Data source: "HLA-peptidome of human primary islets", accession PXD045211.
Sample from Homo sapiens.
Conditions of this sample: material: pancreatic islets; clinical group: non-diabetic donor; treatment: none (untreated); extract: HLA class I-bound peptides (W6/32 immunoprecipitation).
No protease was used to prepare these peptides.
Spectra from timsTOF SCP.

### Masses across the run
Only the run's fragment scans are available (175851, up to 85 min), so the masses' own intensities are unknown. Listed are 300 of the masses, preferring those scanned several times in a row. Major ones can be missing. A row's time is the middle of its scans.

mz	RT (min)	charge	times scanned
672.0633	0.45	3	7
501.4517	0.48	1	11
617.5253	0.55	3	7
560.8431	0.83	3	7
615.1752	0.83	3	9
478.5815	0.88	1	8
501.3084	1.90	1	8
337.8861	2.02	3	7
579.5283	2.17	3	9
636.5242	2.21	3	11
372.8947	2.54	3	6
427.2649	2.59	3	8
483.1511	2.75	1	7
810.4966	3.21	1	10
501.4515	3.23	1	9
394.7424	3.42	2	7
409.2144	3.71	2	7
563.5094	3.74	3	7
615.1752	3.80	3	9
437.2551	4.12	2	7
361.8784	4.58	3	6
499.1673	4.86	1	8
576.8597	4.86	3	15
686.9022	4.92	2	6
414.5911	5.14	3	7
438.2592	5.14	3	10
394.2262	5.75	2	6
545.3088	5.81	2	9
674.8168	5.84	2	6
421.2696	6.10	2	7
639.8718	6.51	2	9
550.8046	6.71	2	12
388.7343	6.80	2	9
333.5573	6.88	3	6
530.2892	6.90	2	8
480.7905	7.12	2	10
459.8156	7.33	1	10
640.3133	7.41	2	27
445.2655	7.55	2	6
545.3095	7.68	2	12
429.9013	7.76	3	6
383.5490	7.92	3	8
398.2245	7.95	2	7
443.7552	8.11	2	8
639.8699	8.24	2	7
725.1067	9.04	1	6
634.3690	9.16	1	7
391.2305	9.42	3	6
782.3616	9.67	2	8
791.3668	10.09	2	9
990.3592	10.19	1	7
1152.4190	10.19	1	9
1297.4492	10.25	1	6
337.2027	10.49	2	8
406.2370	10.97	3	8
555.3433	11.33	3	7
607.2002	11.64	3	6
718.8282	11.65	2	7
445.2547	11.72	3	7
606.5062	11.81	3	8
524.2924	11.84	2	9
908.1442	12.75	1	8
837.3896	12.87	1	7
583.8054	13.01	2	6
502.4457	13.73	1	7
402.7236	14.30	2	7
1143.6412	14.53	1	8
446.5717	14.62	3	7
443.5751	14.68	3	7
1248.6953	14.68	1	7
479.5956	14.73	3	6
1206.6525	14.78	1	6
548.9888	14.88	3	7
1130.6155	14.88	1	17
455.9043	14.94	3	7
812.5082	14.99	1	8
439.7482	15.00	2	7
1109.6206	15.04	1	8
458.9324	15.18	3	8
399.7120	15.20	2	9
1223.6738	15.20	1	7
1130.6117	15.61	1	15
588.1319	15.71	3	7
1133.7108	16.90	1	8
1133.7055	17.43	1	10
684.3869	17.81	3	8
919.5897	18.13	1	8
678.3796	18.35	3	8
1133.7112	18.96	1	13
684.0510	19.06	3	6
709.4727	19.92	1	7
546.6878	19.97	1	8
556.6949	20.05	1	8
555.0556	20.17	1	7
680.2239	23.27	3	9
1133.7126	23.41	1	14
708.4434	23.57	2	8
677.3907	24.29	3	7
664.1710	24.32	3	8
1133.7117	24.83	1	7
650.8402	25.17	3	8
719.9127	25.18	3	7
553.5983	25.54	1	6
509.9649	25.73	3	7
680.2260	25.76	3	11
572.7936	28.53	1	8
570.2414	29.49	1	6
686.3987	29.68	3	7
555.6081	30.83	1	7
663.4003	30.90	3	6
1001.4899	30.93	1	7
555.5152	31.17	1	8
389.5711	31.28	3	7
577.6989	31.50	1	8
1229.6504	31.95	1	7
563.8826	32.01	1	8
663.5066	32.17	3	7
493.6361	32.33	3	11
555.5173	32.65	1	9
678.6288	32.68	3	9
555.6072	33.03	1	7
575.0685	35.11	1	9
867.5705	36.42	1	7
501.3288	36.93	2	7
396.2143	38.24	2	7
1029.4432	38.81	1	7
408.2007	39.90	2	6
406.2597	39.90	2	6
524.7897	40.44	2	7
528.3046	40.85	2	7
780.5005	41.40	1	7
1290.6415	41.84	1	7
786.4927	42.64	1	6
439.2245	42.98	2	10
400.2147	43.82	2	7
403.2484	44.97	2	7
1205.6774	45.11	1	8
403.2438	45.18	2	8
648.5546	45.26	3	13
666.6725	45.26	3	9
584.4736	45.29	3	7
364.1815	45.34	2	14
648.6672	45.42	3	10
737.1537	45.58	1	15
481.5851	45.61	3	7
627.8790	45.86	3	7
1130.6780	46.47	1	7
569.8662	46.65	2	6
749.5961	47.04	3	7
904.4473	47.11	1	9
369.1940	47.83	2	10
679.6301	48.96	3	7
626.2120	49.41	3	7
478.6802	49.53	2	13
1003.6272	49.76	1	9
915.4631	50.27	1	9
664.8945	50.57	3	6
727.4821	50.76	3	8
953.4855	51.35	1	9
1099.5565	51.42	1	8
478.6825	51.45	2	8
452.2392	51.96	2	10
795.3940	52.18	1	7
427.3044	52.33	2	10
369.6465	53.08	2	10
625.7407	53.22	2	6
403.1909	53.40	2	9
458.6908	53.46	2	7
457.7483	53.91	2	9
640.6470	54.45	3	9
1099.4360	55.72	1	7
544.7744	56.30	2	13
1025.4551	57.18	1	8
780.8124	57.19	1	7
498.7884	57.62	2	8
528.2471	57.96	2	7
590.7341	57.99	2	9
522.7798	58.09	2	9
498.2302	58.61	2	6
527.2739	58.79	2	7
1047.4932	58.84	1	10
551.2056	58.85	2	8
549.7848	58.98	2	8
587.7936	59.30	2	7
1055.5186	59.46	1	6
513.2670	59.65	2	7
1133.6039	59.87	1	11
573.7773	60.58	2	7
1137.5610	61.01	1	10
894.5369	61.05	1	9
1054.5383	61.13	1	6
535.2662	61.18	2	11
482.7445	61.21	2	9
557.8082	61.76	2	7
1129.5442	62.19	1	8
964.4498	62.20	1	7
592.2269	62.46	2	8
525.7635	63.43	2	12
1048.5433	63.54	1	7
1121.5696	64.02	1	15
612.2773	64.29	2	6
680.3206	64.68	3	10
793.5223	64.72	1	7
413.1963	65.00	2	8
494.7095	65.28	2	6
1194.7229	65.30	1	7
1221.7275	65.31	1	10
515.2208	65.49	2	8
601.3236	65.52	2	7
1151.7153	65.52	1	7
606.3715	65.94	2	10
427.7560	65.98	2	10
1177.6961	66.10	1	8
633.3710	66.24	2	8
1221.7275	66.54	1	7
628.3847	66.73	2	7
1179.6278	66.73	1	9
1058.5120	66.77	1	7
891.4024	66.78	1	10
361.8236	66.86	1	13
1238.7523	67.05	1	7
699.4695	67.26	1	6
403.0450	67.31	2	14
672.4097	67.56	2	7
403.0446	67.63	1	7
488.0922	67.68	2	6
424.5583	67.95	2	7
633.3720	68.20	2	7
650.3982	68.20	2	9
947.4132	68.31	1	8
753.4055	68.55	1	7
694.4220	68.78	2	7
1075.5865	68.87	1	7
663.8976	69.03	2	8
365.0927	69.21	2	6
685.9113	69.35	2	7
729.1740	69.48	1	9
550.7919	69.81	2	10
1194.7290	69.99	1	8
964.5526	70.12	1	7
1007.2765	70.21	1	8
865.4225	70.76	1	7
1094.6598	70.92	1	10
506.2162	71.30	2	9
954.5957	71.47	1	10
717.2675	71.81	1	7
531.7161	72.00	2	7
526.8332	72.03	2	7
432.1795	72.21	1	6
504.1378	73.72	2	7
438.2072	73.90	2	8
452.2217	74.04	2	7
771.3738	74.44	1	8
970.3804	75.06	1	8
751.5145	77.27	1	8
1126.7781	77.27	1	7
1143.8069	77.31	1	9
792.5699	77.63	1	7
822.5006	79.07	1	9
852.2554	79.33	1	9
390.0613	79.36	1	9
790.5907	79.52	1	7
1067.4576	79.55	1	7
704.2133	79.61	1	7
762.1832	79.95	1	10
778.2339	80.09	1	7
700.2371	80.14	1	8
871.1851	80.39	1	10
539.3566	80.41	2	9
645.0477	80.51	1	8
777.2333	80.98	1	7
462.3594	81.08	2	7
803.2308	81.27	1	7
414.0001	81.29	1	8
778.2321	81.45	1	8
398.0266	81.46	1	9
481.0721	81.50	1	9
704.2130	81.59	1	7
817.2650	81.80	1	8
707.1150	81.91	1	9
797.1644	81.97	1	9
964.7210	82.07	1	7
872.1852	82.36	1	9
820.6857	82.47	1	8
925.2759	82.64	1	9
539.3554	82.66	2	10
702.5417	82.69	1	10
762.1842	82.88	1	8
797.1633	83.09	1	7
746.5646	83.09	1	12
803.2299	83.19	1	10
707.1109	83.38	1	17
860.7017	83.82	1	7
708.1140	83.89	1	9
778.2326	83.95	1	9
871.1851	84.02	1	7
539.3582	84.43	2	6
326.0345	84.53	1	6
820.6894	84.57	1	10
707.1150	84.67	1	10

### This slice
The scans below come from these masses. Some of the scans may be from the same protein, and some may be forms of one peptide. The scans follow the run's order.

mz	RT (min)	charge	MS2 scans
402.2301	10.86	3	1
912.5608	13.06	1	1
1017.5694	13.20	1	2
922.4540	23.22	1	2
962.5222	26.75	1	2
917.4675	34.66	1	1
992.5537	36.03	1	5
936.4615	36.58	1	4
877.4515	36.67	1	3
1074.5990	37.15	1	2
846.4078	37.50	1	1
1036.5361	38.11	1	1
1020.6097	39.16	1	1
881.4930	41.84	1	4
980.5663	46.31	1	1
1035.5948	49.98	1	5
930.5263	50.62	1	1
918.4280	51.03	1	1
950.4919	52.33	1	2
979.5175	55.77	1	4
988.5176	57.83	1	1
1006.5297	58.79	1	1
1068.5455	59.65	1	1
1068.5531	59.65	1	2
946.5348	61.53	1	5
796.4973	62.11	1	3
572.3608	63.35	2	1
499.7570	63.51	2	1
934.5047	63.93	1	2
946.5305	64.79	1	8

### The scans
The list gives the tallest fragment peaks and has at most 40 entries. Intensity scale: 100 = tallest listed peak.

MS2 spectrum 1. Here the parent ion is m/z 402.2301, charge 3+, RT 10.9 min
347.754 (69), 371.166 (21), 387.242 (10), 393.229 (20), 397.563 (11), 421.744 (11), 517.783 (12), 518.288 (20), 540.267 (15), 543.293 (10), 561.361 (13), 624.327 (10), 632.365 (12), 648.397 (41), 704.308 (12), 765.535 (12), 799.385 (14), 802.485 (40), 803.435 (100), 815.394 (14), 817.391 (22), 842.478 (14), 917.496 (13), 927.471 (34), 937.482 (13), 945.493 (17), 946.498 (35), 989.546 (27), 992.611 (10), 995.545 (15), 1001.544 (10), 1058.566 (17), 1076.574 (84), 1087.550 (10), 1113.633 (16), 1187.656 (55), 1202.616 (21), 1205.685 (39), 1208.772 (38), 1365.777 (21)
Annotation: y5 at 561.361; y6 at 648.397; y7^2 at 393.229; y8 at 842.478; y8^2 at 421.744; y9 at 989.546; y10 at 1076.574; b9 at 945.493; b10 at 1058.566; b5-NH3 at 540.267; b9-H2O at 927.471; a9 at 917.496
Best hit: KSFGHSSTLIK
Reliability: 99%

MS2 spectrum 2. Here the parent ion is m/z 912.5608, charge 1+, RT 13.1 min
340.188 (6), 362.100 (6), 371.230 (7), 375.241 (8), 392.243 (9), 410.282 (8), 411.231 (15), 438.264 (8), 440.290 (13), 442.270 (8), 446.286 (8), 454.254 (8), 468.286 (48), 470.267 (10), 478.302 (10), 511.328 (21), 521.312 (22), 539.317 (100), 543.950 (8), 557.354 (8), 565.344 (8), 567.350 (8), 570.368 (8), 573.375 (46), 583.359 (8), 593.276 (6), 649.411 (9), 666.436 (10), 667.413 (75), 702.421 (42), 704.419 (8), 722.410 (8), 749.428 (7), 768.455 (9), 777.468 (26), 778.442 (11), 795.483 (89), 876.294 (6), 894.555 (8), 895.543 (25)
Annotation: y5 at 573.375; y6 at 702.421; b3 at 340.188; b4 at 468.286; b5 at 539.317; b6 at 667.413; b7 at 795.483; b5-H2O at 521.312; b6-H2O at 649.411; b7-H2O at 777.468; b7-NH3 at 778.442; a4 at 440.290; a5 at 511.328; p-H2O at 894.555; p-NH3 at 895.543; internal-LEK at 371.230; internal-LEKA at 442.270
Best hit: PLEKAKQV
Reliability: 99%

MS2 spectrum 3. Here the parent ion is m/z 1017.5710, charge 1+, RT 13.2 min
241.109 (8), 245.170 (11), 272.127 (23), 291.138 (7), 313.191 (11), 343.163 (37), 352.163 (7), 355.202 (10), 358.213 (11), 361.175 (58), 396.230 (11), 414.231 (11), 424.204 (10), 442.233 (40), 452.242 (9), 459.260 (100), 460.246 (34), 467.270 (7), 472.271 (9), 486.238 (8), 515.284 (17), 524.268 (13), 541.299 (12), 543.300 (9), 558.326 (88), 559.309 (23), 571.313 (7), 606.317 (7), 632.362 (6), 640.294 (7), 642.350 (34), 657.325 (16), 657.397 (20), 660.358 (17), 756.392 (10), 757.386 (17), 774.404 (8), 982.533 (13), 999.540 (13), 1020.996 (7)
Annotation: y3 at 358.213; y4 at 459.260; y5 at 558.326; y6 at 657.397; b4 at 361.175; b5 at 460.246; b6 at 559.309; b7 at 660.358; b8 at 774.404; b5-H2O at 442.233; b6-H2O at 541.299; b7-H2O at 642.350; b8-H2O at 756.392; b8-NH3 at 757.386; a7 at 632.362; p-H2O at 999.540; internal-VVTN at 414.231
Best hit: STTAVVTNPK
Reliability: 99%

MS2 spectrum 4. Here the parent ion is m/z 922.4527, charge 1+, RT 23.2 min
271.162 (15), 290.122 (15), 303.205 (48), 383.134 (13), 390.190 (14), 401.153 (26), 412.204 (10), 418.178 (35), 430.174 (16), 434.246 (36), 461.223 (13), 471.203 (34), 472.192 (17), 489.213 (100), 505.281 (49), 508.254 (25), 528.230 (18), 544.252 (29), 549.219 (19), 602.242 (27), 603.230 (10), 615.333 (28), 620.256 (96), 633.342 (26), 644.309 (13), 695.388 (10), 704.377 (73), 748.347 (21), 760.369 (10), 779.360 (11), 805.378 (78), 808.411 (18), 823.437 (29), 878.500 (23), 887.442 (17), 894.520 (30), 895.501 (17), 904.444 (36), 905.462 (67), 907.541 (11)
Annotation: y3 at 303.205; y4 at 434.246; y5 at 505.281; y6 at 633.342; y7 at 704.377; b3 at 290.122; b4 at 418.178; b5 at 489.213; b6 at 620.256; b7 at 748.347; b8 at 805.378; b4-NH3 at 401.153; b5-H2O at 471.203; b5-NH3 at 472.192; b6-H2O at 602.242; b6-NH3 at 603.230; a5 at 461.223; p-H2O at 904.444
Best hit: SMAQAMKGV
Reliability: 99%

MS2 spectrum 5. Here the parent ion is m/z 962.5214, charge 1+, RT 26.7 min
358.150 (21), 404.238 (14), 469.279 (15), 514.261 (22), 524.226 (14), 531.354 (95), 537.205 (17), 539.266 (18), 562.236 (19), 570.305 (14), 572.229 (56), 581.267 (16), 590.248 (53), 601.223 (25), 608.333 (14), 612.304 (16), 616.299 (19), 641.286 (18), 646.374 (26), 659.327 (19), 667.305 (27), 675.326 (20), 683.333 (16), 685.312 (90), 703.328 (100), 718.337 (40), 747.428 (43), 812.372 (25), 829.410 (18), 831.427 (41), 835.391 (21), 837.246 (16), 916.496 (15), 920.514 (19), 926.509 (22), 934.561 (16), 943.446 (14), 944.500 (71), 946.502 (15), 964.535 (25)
Annotation: y5 at 531.354; y6 at 646.374; y7 at 747.428; b6 at 590.248; b7 at 703.328; b8 at 831.427; b6-H2O at 572.229; b7-H2O at 685.312; a7 at 675.326; p-H2O at 944.500
Best hit: SQTDGTLKI
Reliability: 99%

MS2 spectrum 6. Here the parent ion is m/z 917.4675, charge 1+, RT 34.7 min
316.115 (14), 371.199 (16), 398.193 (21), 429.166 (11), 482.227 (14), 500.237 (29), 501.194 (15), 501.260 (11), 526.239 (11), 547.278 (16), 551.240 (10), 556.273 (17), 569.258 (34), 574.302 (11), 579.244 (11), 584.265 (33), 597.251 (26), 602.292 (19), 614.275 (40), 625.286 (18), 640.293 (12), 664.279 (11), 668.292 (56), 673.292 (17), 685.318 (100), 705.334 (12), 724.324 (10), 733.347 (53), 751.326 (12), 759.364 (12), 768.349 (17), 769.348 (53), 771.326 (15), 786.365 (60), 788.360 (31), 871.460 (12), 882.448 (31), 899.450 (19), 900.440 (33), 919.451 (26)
Annotation: y5 at 547.278; y7 at 733.347; b4 at 371.199; b5 at 500.237; b6 at 614.275; b7 at 685.318; b8 at 786.365; b5-H2O at 482.227; b6-NH3 at 597.251; b7-NH3 at 668.292; b8-H2O at 768.349; b8-NH3 at 769.348; p-H2O at 899.450; p-NH3 at 900.440; internal-GEE at 316.115
Best hit: ALGEENATL
Reliability: 99%

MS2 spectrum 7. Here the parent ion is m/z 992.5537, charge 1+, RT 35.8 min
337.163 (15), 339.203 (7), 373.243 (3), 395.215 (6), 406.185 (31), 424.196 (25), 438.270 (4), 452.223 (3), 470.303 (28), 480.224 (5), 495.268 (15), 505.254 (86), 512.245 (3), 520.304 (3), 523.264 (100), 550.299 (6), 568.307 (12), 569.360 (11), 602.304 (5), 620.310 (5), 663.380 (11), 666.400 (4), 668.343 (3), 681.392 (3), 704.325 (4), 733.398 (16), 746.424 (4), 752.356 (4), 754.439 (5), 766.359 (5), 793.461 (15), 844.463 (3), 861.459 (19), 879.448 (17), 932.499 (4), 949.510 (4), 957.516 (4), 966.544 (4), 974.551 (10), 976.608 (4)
Annotation: y3 at 373.243; y4 at 470.303; y5 at 569.360; y7 at 793.461; b3 at 337.163; b4 at 424.196; b5 at 523.264; b6 at 620.310; b7 at 733.398; b8 at 861.459; b4-H2O at 406.185; b5-H2O at 505.254; b6-H2O at 602.304; a5 at 495.268; p-H2O at 974.551; internal-PLQ at 339.203; internal-VPLQ at 438.270; internal-QHSV at 452.223
Best hit: AQHSVPLQL
Reliability: 99%

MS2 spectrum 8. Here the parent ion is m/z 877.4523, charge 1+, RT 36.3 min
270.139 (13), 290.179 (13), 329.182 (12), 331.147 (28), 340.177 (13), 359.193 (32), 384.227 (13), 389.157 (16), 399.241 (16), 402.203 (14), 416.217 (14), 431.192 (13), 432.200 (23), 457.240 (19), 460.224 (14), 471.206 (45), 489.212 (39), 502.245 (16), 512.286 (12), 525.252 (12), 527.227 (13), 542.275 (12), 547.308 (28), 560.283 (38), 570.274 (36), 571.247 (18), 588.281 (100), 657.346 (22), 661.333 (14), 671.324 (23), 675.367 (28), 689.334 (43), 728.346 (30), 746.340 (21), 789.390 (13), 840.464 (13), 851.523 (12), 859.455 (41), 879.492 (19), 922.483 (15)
Annotation: y3 at 290.179; y6 at 547.308; y7 at 675.367; b3 at 331.147; b4 at 432.200; b5 at 489.212; b6 at 588.281; b7 at 689.334; b8 at 746.340; y7-H2O at 657.346; y8-NH3 at 789.390; b5-H2O at 471.206; b6-H2O at 570.274; b6-NH3 at 571.247; b7-H2O at 671.324; b8-H2O at 728.346; a6 at 560.283; a7 at 661.333; p-H2O at 859.455; internal-TGVT at 359.193
Best hit: AMQTGVTGI
Reliability: 99%

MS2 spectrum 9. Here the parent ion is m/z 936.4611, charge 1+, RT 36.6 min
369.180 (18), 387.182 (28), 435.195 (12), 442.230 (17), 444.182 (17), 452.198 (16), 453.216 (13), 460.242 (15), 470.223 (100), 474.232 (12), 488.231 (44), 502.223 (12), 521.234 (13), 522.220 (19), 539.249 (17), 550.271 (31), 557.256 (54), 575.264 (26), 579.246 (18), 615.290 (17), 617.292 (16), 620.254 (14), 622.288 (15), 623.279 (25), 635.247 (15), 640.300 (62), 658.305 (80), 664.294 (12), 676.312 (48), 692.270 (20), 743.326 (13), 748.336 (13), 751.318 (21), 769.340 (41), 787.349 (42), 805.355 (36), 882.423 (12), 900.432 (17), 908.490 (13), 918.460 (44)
Annotation: y5 at 550.271; b4 at 387.182; b5 at 488.231; b6 at 575.264; b7 at 676.312; b8 at 805.355; y7-H2O at 748.336; b4-H2O at 369.180; b5-H2O at 470.223; b6-H2O at 557.256; b7-H2O at 658.305; b8-H2O at 787.349; a5 at 460.242
Best hit: GLDTTSTEL
Reliability: 99%

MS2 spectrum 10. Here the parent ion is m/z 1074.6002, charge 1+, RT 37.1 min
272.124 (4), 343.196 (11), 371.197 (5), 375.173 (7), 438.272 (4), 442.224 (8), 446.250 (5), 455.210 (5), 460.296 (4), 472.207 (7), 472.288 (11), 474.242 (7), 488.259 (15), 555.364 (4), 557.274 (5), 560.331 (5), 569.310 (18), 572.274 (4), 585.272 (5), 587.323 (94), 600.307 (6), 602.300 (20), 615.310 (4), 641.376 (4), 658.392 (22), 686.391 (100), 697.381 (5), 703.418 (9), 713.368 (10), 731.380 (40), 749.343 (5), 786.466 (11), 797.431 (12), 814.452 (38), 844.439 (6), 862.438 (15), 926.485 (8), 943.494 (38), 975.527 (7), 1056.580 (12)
Annotation: y6 at 731.380; y7 at 862.438; y8 at 975.527; b4 at 472.288; b5 at 587.323; b6 at 686.391; b7 at 814.452; b8 at 943.494; y3-H2O at 371.197; y7-H2O at 844.439; b5-H2O at 569.310; b7-NH3 at 797.431; b8-NH3 at 926.485; a6 at 658.392; a7 at 786.466; p-H2O at 1056.580; internal-KDV at 343.196; internal-MKD at 375.173; internal-DVQE at 472.207; internal-MKDV at 474.242; internal-LMKD at 488.259
Best hit: VLMKDVQEI
Reliability: 99%

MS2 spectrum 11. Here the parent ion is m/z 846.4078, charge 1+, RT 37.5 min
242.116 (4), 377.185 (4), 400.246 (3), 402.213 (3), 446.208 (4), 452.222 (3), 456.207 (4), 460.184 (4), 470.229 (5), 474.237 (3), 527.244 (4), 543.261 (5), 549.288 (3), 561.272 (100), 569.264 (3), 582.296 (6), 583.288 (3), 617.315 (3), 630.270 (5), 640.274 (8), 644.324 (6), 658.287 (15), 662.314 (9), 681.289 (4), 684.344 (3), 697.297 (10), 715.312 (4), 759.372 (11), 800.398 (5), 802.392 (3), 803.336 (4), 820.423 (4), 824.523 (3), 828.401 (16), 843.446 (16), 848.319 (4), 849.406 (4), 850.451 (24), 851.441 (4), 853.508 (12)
Annotation: y4 at 377.185; y6 at 561.272; y7 at 662.314; y8 at 759.372; b5 at 470.229; b6 at 527.244; b7 at 658.287; b8 at 715.312; y5-H2O at 446.208; y6-H2O at 543.261; b5-H2O at 452.222; b7-H2O at 640.274; b8-H2O at 697.297; p-H2O at 828.401; internal-PSG at 242.116
Best hit: SPTPSGMGL
Reliability: 99%

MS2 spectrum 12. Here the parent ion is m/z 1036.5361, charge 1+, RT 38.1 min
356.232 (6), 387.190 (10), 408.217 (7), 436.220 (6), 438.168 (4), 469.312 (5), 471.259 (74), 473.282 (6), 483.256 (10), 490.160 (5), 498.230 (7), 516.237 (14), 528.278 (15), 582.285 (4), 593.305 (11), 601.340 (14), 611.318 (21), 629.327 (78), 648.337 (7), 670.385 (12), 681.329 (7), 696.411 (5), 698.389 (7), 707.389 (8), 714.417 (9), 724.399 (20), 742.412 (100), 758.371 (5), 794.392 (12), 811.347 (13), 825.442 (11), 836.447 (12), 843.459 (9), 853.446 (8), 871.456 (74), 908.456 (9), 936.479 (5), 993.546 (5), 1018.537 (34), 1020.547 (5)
Annotation: y3 at 408.217; y7 at 794.392; y8 at 908.456; b3 at 356.232; b4 at 471.259; b5 at 528.278; b6 at 629.327; b7 at 742.412; b8 at 871.456; b6-H2O at 611.318; b7-H2O at 724.399; b8-H2O at 853.446; a6 at 601.340; a7 at 714.417; a8 at 843.459; p-H2O at 1018.537; internal-IDGT at 387.190
Best hit: KNIDGTIEF
Reliability: 99%

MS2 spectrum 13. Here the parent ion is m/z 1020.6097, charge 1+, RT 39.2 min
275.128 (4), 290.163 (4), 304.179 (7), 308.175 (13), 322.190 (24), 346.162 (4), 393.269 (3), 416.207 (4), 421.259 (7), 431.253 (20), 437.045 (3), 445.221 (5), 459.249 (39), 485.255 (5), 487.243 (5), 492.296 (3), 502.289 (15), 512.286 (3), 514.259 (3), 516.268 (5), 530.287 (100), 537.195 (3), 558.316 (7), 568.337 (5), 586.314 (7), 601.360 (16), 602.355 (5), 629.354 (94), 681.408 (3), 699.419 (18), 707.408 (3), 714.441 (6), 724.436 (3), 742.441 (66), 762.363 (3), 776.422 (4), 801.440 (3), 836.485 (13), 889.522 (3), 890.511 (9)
Annotation: y6 at 699.419; y7 at 836.485; b3 at 322.190; b4 at 459.249; b5 at 530.287; b6 at 629.354; b7 at 742.441; b7-H2O at 724.436; a4 at 431.253; a5 at 502.289; a6 at 601.360; a7 at 714.441; internal-HH at 275.128; internal-HAV at 308.175; internal-HHA at 346.162; internal-HAVI at 421.259; a6 M+1 at 602.355
Best hit: ALHHAVIFL
Reliability: 99%

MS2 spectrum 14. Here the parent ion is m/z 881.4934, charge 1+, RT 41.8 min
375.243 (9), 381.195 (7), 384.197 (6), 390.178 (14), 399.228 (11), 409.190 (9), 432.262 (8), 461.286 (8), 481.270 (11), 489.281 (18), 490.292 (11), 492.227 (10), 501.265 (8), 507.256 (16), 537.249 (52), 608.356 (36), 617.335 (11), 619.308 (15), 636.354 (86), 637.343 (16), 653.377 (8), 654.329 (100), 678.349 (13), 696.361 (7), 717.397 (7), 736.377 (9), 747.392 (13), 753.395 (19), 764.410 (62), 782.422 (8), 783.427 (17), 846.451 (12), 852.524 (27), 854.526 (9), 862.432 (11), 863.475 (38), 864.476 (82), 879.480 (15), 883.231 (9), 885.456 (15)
Annotation: y5 at 507.256; y6 at 654.329; y7 at 753.395; b3 at 375.243; b4 at 432.262; b5 at 489.281; b6 at 636.354; b7 at 764.410; y7-NH3 at 736.377; b7-NH3 at 747.392; a5 at 461.286; a6 at 608.356; p-H2O at 863.475; p-NH3 at 864.476; internal-GGFQ at 390.178; internal-FGGF at 409.190; b5 M+1 at 490.292
Best hit: KVFGGFQV
Reliability: 99%

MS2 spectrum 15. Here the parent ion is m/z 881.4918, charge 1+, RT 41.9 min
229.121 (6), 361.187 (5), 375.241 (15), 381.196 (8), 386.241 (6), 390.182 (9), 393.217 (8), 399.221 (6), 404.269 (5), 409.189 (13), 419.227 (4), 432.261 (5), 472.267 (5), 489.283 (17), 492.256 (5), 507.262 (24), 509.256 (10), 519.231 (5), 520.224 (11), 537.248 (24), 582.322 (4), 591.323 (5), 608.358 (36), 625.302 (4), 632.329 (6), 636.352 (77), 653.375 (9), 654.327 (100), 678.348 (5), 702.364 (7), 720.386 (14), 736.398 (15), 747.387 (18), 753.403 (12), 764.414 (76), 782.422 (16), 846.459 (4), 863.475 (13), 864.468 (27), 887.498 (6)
Same precursor as scan 14 and at about the same time. Recurring here: scan 14's b3, b4, b5, b6, b7, y5, y6 and y7.
Annotation: y3 at 393.217; y5 at 507.262; y6 at 654.327; y7 at 753.403; b3 at 375.241; b4 at 432.261; b5 at 489.283; b6 at 636.352; b7 at 764.414; b5-NH3 at 472.267; b7-NH3 at 747.387; a4 at 404.269; a6 at 608.358; p-H2O at 863.475; p-NH3 at 864.468; internal-VFGG at 361.187; internal-GGFQ at 390.182; internal-FGGF at 409.189
Best hit: KVFGGFQV
Reliability: 99%

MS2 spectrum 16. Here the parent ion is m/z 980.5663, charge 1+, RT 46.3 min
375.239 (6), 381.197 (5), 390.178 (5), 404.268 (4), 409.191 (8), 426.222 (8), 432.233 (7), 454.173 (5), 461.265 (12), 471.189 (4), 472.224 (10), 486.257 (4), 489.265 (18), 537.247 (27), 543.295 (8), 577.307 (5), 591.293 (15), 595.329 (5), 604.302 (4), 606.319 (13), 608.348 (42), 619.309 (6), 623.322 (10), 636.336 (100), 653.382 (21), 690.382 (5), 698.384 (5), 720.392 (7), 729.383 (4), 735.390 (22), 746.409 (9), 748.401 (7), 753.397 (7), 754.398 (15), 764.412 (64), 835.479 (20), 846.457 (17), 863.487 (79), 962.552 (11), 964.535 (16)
Compared with scan 14, the neutral mass is about 99.07 Da heavier. Recurring here: scan 14's b3 and b7. Moved by the same mass: scan 14's y5 to 606.319 (y6 here), y6 to 753.397 (y7 here).
Annotation: y6 at 606.319; y7 at 753.397; b3 at 375.239; b5 at 489.265; b6 at 636.336; b7 at 764.412; b8 at 863.487; b6-NH3 at 619.309; b7-H2O at 746.409; b8-NH3 at 846.457; a6 at 608.348; a8 at 835.479; p-H2O at 962.552; internal-GGFQ at 390.178; internal-FGGF at 409.191
Best hit: KVFGGFQVV
Reliability: 99%

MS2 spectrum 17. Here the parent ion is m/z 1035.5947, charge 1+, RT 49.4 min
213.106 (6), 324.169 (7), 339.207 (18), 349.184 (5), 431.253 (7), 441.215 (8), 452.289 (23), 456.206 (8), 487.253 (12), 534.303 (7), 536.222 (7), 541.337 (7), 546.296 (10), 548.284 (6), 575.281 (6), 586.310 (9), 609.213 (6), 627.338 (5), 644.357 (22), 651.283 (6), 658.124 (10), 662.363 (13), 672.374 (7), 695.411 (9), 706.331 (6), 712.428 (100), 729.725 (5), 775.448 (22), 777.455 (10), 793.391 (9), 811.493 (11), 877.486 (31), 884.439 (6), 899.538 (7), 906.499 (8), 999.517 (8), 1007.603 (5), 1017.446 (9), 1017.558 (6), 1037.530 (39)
Annotation: y6 at 712.428; y7 at 811.493; b3 at 324.169; b5 at 534.303; b6 at 662.363; b7 at 775.448; b6-H2O at 644.357; internal-PLQ at 339.207; internal-PLQL at 452.289
Best hit: HSVPLQLEL
Reliability: 99%

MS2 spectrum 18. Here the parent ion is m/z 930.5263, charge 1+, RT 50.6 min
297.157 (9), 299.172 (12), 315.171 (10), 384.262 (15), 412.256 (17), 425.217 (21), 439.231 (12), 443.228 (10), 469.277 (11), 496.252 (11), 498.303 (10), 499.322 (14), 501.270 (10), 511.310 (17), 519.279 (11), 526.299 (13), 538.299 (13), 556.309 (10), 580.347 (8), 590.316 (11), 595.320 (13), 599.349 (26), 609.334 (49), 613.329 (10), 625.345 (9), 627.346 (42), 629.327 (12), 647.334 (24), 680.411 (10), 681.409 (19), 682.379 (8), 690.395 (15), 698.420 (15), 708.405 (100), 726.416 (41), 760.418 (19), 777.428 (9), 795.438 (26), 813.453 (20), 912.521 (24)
Annotation: y6 at 519.279; y7 at 590.316; y8 at 647.334; y9 at 760.418; b5 at 412.256; b6 at 469.277; b7 at 526.299; b8 at 627.346; b9 at 726.416; b10 at 813.453; y6-H2O at 501.270; y8-H2O at 629.327; b8-H2O at 609.334; b9-H2O at 708.405; b10-H2O at 795.438; a5 at 384.262; a7 at 498.303; a8 at 599.349; a9 at 698.420; p-H2O at 912.521; internal-LGAG at 299.172; internal-GGTV at 315.171
Best hit: GLLGAGGTVSV
Reliability: 99%

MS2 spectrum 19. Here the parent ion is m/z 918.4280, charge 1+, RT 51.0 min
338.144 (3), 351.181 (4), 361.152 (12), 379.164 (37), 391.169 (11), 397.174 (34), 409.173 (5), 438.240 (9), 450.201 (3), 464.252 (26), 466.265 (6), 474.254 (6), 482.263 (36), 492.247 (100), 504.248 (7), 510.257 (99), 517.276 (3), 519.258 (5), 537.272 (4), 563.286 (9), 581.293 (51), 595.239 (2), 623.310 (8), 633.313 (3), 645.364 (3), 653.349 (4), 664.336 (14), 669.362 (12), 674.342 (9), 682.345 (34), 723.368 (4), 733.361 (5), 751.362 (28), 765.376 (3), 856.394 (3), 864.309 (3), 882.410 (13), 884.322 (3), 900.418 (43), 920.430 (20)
Annotation: y3 at 338.144; y4 at 409.173; y6 at 623.310; b4 at 397.174; b5 at 510.257; b6 at 581.293; b7 at 682.345; y4-H2O at 391.169; y5-H2O at 504.248; b4-H2O at 379.164; b5-H2O at 492.247; b6-H2O at 563.286; b7-H2O at 664.336; b8-H2O at 751.362; a5 at 482.263; p-H2O at 900.418
Best hit: [Gln->pyro-Glu]-QPSTIATSM
Reliability: 99%

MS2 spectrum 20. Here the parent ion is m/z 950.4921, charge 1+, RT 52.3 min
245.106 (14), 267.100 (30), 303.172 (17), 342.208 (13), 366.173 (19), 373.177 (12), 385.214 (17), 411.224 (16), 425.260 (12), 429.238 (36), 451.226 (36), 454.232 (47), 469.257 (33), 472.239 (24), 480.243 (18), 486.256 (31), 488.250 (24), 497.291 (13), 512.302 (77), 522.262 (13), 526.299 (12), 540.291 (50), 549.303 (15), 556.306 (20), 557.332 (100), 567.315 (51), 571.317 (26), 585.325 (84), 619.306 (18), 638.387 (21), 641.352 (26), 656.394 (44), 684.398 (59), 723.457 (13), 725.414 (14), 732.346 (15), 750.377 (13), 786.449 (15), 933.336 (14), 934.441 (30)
Annotation: y2 at 267.100; y3 at 366.173; y5 at 522.262; y7 at 750.377; b4 at 429.238; b5 at 486.256; b6 at 585.325; b7 at 684.398; b4-H2O at 411.224; b6-H2O at 567.315; a6 at 557.332; a7 at 656.394; internal-LLD at 342.208; internal-LDGV at 385.214
Best hit: SLLDGVVTM[Oxidation]
Reliability: 99%

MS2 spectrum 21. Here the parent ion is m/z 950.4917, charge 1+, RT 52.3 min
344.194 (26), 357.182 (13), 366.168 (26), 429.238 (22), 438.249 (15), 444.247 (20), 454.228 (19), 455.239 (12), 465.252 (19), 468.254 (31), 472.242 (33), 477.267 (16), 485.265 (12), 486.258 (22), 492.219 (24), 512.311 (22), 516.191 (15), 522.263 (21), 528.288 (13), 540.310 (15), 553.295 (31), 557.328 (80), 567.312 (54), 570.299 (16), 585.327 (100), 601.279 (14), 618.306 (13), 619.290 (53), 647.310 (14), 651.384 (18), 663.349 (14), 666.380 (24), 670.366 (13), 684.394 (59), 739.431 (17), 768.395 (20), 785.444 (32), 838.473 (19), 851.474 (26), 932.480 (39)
The same precursor as scan 20 and at about the same time. The peaks in common include scan 20's b4, b5, b6, b7, y3 and y5.
Annotation: y3 at 366.168; y5 at 522.263; b4 at 429.238; b5 at 486.258; b6 at 585.327; b7 at 684.394; b8 at 785.444; b5-H2O at 468.254; b6-H2O at 567.312; b7-H2O at 666.380; a6 at 557.328; p-H2O at 932.480
Best hit: SLLDGVVTM[Oxidation]
Reliability: 99%

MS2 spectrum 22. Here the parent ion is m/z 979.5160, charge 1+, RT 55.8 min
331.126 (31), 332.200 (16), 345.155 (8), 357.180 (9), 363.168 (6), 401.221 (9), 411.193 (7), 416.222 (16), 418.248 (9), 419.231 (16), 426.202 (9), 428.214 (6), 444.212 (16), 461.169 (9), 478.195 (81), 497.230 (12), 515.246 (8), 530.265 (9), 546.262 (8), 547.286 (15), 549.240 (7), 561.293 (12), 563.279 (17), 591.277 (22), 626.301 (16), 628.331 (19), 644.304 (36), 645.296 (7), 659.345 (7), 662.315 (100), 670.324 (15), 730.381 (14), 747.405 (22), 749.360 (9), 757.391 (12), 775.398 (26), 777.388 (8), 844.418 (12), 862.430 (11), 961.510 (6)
Annotation: y5 at 561.293; b3 at 332.200; b4 at 419.231; b5 at 547.286; b6 at 662.315; b7 at 775.398; b8 at 862.430; y7-H2O at 777.388; b4-H2O at 401.221; b5-NH3 at 530.265; b6-H2O at 644.304; b6-NH3 at 645.296; b7-H2O at 757.391; b8-H2O at 844.418; a7 at 747.405; p-H2O at 961.510; internal-SQD at 331.126; internal-FSQ-H2O at 345.155; internal-QDI at 357.180; internal-FSQ at 363.168; internal-SQDI at 444.212; internal-FSQD at 478.195
Best hit: ALFSQDISV
Reliability: 75%
Alternatives: ALFSGDALSV (confidence 15%)
The fragments do not clearly separate these candidates.

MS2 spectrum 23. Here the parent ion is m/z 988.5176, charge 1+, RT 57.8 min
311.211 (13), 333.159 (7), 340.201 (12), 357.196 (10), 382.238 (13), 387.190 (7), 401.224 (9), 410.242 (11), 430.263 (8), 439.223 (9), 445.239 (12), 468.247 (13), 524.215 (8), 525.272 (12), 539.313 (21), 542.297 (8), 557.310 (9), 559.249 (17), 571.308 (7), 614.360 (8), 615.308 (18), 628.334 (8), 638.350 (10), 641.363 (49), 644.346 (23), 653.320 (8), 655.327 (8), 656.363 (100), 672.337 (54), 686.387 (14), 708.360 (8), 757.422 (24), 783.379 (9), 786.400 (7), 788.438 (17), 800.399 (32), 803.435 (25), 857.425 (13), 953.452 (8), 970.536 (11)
Annotation: y4 at 430.263; y6 at 656.363; y7 at 803.435; b3 at 333.159; b5 at 559.249; b6 at 672.337; b7 at 800.399; b8 at 857.425; y5-NH3 at 542.297; y6-H2O at 638.350; y7-NH3 at 786.400; b6-NH3 at 655.327; b7-NH3 at 783.379; a6 at 644.346; internal-PELQ at 468.247; internal-PELQG at 525.272
Best hit: GQFPELQGL
Reliability: 99%

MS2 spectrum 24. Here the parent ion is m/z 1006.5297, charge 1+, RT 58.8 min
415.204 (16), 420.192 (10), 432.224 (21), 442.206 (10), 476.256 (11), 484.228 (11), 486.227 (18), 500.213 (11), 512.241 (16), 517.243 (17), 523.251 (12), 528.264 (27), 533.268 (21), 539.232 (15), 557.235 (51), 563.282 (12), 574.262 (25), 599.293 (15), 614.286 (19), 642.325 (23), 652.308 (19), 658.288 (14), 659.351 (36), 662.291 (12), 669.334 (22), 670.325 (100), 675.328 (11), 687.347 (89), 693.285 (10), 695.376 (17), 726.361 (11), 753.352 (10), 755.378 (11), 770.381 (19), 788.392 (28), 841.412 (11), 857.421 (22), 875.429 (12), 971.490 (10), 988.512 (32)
Annotation: b6 at 574.262; b7 at 687.347; b8 at 788.392; b9 at 875.429; b5-H2O at 442.206; b6-NH3 at 557.235; b7-H2O at 669.334; b7-NH3 at 670.325; b8-H2O at 770.381; b9-H2O at 857.421; a7 at 659.351; p-H2O at 988.512; internal-SAFN at 420.192; internal-FNIT at 476.256; internal-PSAFN at 517.243
Best hit: GPSAFNITSL
Reliability: 90%

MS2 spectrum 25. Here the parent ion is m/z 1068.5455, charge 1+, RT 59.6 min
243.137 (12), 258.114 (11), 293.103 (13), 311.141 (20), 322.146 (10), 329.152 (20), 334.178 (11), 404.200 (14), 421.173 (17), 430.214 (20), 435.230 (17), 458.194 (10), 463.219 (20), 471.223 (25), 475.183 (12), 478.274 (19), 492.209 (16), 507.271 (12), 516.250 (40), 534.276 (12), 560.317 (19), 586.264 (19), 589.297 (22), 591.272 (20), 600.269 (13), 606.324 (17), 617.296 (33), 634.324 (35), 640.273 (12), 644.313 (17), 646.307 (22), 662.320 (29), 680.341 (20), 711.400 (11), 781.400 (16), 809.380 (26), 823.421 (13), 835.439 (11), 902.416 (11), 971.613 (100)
Annotation: y4 at 478.274; y5 at 606.324; b3 at 334.178; b4 at 463.219; b5 at 591.272; b6 at 662.320; b7 at 809.380; y5-NH3 at 589.297; b6-H2O at 644.313; a4 at 435.230; a6 at 634.324; internal-YEQ at 421.173; internal-YEQA at 492.209
Best hit: GLYEQAFQL
Reliability: 99%

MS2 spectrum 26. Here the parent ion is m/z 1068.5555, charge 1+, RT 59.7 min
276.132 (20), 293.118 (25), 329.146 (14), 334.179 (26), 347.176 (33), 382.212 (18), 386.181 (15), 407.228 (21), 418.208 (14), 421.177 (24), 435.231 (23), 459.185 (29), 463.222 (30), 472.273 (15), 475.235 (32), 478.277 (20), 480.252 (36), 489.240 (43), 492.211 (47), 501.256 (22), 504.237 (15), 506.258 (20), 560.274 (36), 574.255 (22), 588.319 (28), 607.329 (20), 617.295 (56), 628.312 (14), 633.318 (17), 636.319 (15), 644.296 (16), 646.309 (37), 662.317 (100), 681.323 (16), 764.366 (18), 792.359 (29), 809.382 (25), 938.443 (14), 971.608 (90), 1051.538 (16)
The same precursor as scan 25 and at about the same time. Shared peaks include that scan's b3, b4, b6, b7 and y4.
Annotation: y3 at 407.228; y4 at 478.277; b3 at 334.179; b4 at 463.222; b6 at 662.317; b7 at 809.382; b5-NH3 at 574.255; b6-H2O at 644.296; b7-NH3 at 792.359; a4 at 435.231; p-NH3 at 1051.538; internal-EQA at 329.146; internal-QAF at 347.176; internal-YEQ at 421.177; internal-QAFQ at 475.235; internal-YEQA at 492.211
Best hit: GLYEQAFQL
Reliability: 98%

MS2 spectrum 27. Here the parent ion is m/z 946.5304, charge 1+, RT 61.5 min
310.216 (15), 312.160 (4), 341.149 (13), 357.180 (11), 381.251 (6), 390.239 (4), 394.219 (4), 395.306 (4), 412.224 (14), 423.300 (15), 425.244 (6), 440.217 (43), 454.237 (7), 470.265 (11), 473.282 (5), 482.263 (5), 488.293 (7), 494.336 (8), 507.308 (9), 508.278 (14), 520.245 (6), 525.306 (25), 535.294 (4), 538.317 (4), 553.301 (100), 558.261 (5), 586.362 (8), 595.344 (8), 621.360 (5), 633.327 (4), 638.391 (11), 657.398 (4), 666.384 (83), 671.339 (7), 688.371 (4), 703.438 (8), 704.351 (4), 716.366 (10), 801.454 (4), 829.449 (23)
Annotation: b3 at 341.149; b4 at 440.217; b5 at 553.301; b6 at 666.384; b7 at 829.449; b5-H2O at 535.294; a4 at 412.224; a5 at 525.306; a6 at 638.391; a7 at 801.454; internal-ILY at 390.239
Best hit: DPQVILYV
Reliability: 65%
Alternatives: AGDPVILYV (confidence 25%)
The fragments do not clearly separate these candidates.

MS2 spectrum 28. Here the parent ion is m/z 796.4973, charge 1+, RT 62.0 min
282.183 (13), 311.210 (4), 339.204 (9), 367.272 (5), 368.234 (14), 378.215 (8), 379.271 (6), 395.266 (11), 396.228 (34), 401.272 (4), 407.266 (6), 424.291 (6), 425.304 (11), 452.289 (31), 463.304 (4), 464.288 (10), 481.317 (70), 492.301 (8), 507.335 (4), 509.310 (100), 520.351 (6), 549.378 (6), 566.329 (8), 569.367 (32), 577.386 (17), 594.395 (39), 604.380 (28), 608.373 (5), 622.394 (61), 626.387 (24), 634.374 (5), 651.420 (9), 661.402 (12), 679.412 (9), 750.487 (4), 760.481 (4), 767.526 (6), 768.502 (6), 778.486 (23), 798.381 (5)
Annotation: y4 at 401.272; y6 at 569.367; y7 at 626.387; b5 at 396.228; b6 at 509.310; b7 at 622.394; b8 at 679.412; b5-H2O at 378.215; b7-H2O at 604.380; b8-H2O at 661.402; a5 at 368.234; a6 at 481.317; a7 at 594.395; a8 at 651.420; p-H2O at 778.486; internal-PAL at 282.183; internal-LGPA at 339.204; internal-PALL at 395.266; internal-PALLG at 452.289
Best hit: GLGPALLGV
Reliability: 98%

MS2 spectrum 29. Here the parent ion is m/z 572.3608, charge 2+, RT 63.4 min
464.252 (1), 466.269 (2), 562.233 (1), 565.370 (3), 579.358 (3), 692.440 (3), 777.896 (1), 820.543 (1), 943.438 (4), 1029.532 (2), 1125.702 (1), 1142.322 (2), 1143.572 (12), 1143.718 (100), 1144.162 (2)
Annotation: y4 at 466.269; y5 at 579.358; y6 at 692.440; y7 at 820.543; b5 at 565.370; p at 1143.718
Best hit: [Gln->pyro-Glu]-QVLKIIATFK
Reliability: 90%

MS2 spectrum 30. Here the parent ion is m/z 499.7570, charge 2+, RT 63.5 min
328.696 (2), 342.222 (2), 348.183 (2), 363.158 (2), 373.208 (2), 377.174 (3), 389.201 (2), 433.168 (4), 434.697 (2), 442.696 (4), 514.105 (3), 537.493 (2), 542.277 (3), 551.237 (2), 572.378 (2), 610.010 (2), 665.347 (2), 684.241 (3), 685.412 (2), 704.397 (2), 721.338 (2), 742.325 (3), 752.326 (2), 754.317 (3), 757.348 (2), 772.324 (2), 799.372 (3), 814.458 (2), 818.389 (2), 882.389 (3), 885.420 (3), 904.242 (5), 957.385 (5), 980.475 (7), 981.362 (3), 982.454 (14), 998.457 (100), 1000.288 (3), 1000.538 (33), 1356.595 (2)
Annotation: none made
Best hit: unassigned

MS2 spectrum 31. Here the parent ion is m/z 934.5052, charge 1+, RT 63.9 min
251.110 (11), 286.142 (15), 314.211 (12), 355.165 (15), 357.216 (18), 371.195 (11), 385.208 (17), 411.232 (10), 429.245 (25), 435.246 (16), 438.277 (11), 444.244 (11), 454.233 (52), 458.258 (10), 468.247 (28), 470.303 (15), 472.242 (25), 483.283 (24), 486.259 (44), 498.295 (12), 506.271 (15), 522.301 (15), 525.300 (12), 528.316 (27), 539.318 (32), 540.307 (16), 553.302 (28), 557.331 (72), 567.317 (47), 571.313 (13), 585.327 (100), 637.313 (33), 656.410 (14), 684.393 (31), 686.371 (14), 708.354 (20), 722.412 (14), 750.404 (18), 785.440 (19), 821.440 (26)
Against scan 21, this peptide measures about 15.99 Da lighter. The peaks in common include scan 21's b4, b5, b6, b7 and b8. Moved by the same mass: that scan's y5 to 506.271.
Annotation: y2 at 251.110; y5 at 506.271; b3 at 314.211; b4 at 429.245; b5 at 486.259; b6 at 585.327; b7 at 684.393; b8 at 785.440; b4-H2O at 411.232; b5-H2O at 468.247; b6-H2O at 567.317; a5 at 458.258; a6 at 557.331; a7 at 656.410; internal-LDG at 286.142; internal-GVVT at 357.216; internal-DGVV at 371.195; internal-LDGV at 385.208
Best hit: SLLDGVVTM
Reliability: 99%

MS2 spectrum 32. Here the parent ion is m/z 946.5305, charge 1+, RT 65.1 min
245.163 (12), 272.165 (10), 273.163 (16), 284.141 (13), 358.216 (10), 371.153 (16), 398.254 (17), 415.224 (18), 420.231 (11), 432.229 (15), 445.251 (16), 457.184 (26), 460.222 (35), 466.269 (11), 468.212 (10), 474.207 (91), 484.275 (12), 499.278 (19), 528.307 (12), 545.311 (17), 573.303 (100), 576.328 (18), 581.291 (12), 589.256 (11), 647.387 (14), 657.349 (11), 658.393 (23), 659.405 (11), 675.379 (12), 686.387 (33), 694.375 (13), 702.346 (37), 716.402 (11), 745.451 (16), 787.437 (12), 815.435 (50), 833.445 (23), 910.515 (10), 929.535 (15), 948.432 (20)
Annotation: b3 at 358.216; b4 at 445.251; b5 at 573.303; b6 at 686.387; b7 at 815.435; y4-H2O at 484.275; a5 at 545.311; a6 at 658.393; a7 at 787.437; p-NH3 at 929.535; a6 M+1 at 659.405
Best hit: PLFSQLEI
Reliability: 55%
Alternatives: IPFSGALEL (confidence 35%)
The fragments do not clearly separate these candidates.

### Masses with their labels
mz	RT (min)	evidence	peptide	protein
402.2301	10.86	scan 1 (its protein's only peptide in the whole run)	KSFGHSSTLIK	ZNF629 (rests on one peptide)
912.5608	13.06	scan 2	PLEKAKQV	YTHDF3 (or a close relative)
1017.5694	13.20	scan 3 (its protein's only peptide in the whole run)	STTAVVTNPK	TTR (rests on one peptide)
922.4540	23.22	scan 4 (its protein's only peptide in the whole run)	SMAQAMKGV	CHMP2A (rests on one peptide)
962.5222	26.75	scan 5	SQTDGTLKI	AKAP9
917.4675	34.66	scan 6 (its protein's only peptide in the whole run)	ALGEENATL	NFIL3 (rests on one peptide)
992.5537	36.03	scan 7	AQHSVPLQL	TRADD
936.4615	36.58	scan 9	GLDTTSTEL	EIF6
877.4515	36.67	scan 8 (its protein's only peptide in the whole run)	AMQTGVTGI	DUS3L (rests on one peptide)
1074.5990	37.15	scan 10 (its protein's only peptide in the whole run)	VLMKDVQEI	LLPH (rests on one peptide)
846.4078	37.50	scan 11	SPTPSGMGL	RIPOR1
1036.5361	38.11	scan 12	KNIDGTIEF	AKAP9
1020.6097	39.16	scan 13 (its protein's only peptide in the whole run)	ALHHAVIFL	ERMP1 (rests on one peptide)
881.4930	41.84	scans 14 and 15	KVFGGFQV	HES1
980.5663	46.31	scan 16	KVFGGFQVV	HES1
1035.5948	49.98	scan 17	HSVPLQLEL	TRADD
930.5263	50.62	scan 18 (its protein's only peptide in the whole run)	GLLGAGGTVSV	TIMM50 (rests on one peptide)
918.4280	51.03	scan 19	[Gln->pyro-Glu]-QPSTIATSM	EIF6
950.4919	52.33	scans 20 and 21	SLLDGVVTM[Oxidation]	AKAP9
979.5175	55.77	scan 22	ALFSQDISV (uncertain)	-
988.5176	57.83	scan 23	GQFPELQGL	RIPOR1
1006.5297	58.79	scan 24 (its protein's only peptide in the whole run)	GPSAFNITSL	WAC (rests on one peptide)
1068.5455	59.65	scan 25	GLYEQAFQL	TRADD
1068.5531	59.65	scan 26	GLYEQAFQL	TRADD
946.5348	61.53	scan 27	DPQVILYV (uncertain)	-
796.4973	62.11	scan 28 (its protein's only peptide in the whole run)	GLGPALLGV	HAGH (rests on one peptide)
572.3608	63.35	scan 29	[Gln->pyro-Glu]-QVLKIIATFK	YTHDF3
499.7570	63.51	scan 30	unlabelled	-
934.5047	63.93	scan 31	SLLDGVVTM	AKAP9
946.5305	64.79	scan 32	PLFSQLEI (uncertain)	-

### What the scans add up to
- Scans 2 and 29: 2 peptides of YTH domain-containing family protein 3 (YTHDF3, Q7Z739). These scans cover residues 539-554 of its 585 residues. 1 of the peptides could also come from a close relative.
- Scans 5, 12, 20, 21 and 31: 3 peptides of A-kinase anchor protein 9 (AKAP9, Q99996). These scans cover residues 1018-1026, 1408-1416 and 2780-2788 of its 3907 residues.
- Scans 7, 17, 25 and 26: 3 peptides of Tumor necrosis factor receptor type 1-associated DEATH domain protein (TRADD, Q15628). These scans cover residues 108-118 and 260-268 of its 312 residues.
- Scans 9 and 19: 2 peptides of Eukaryotic translation initiation factor 6 (EIF6, P56537). These scans cover residues 207-215 and 228-236 of its 245 residues.
- Scans 11 and 23: 2 peptides of Rho family-interacting cell polarization regulator 1 (RIPOR1, Q6ZS17). These scans cover residues 646-654 and 810-818 of its 1223 residues.
- Scans 14, 15 and 16: 2 peptides of Transcription factor HES-1 (HES1, Q14469). These scans cover residues 214-222 of its 280 residues.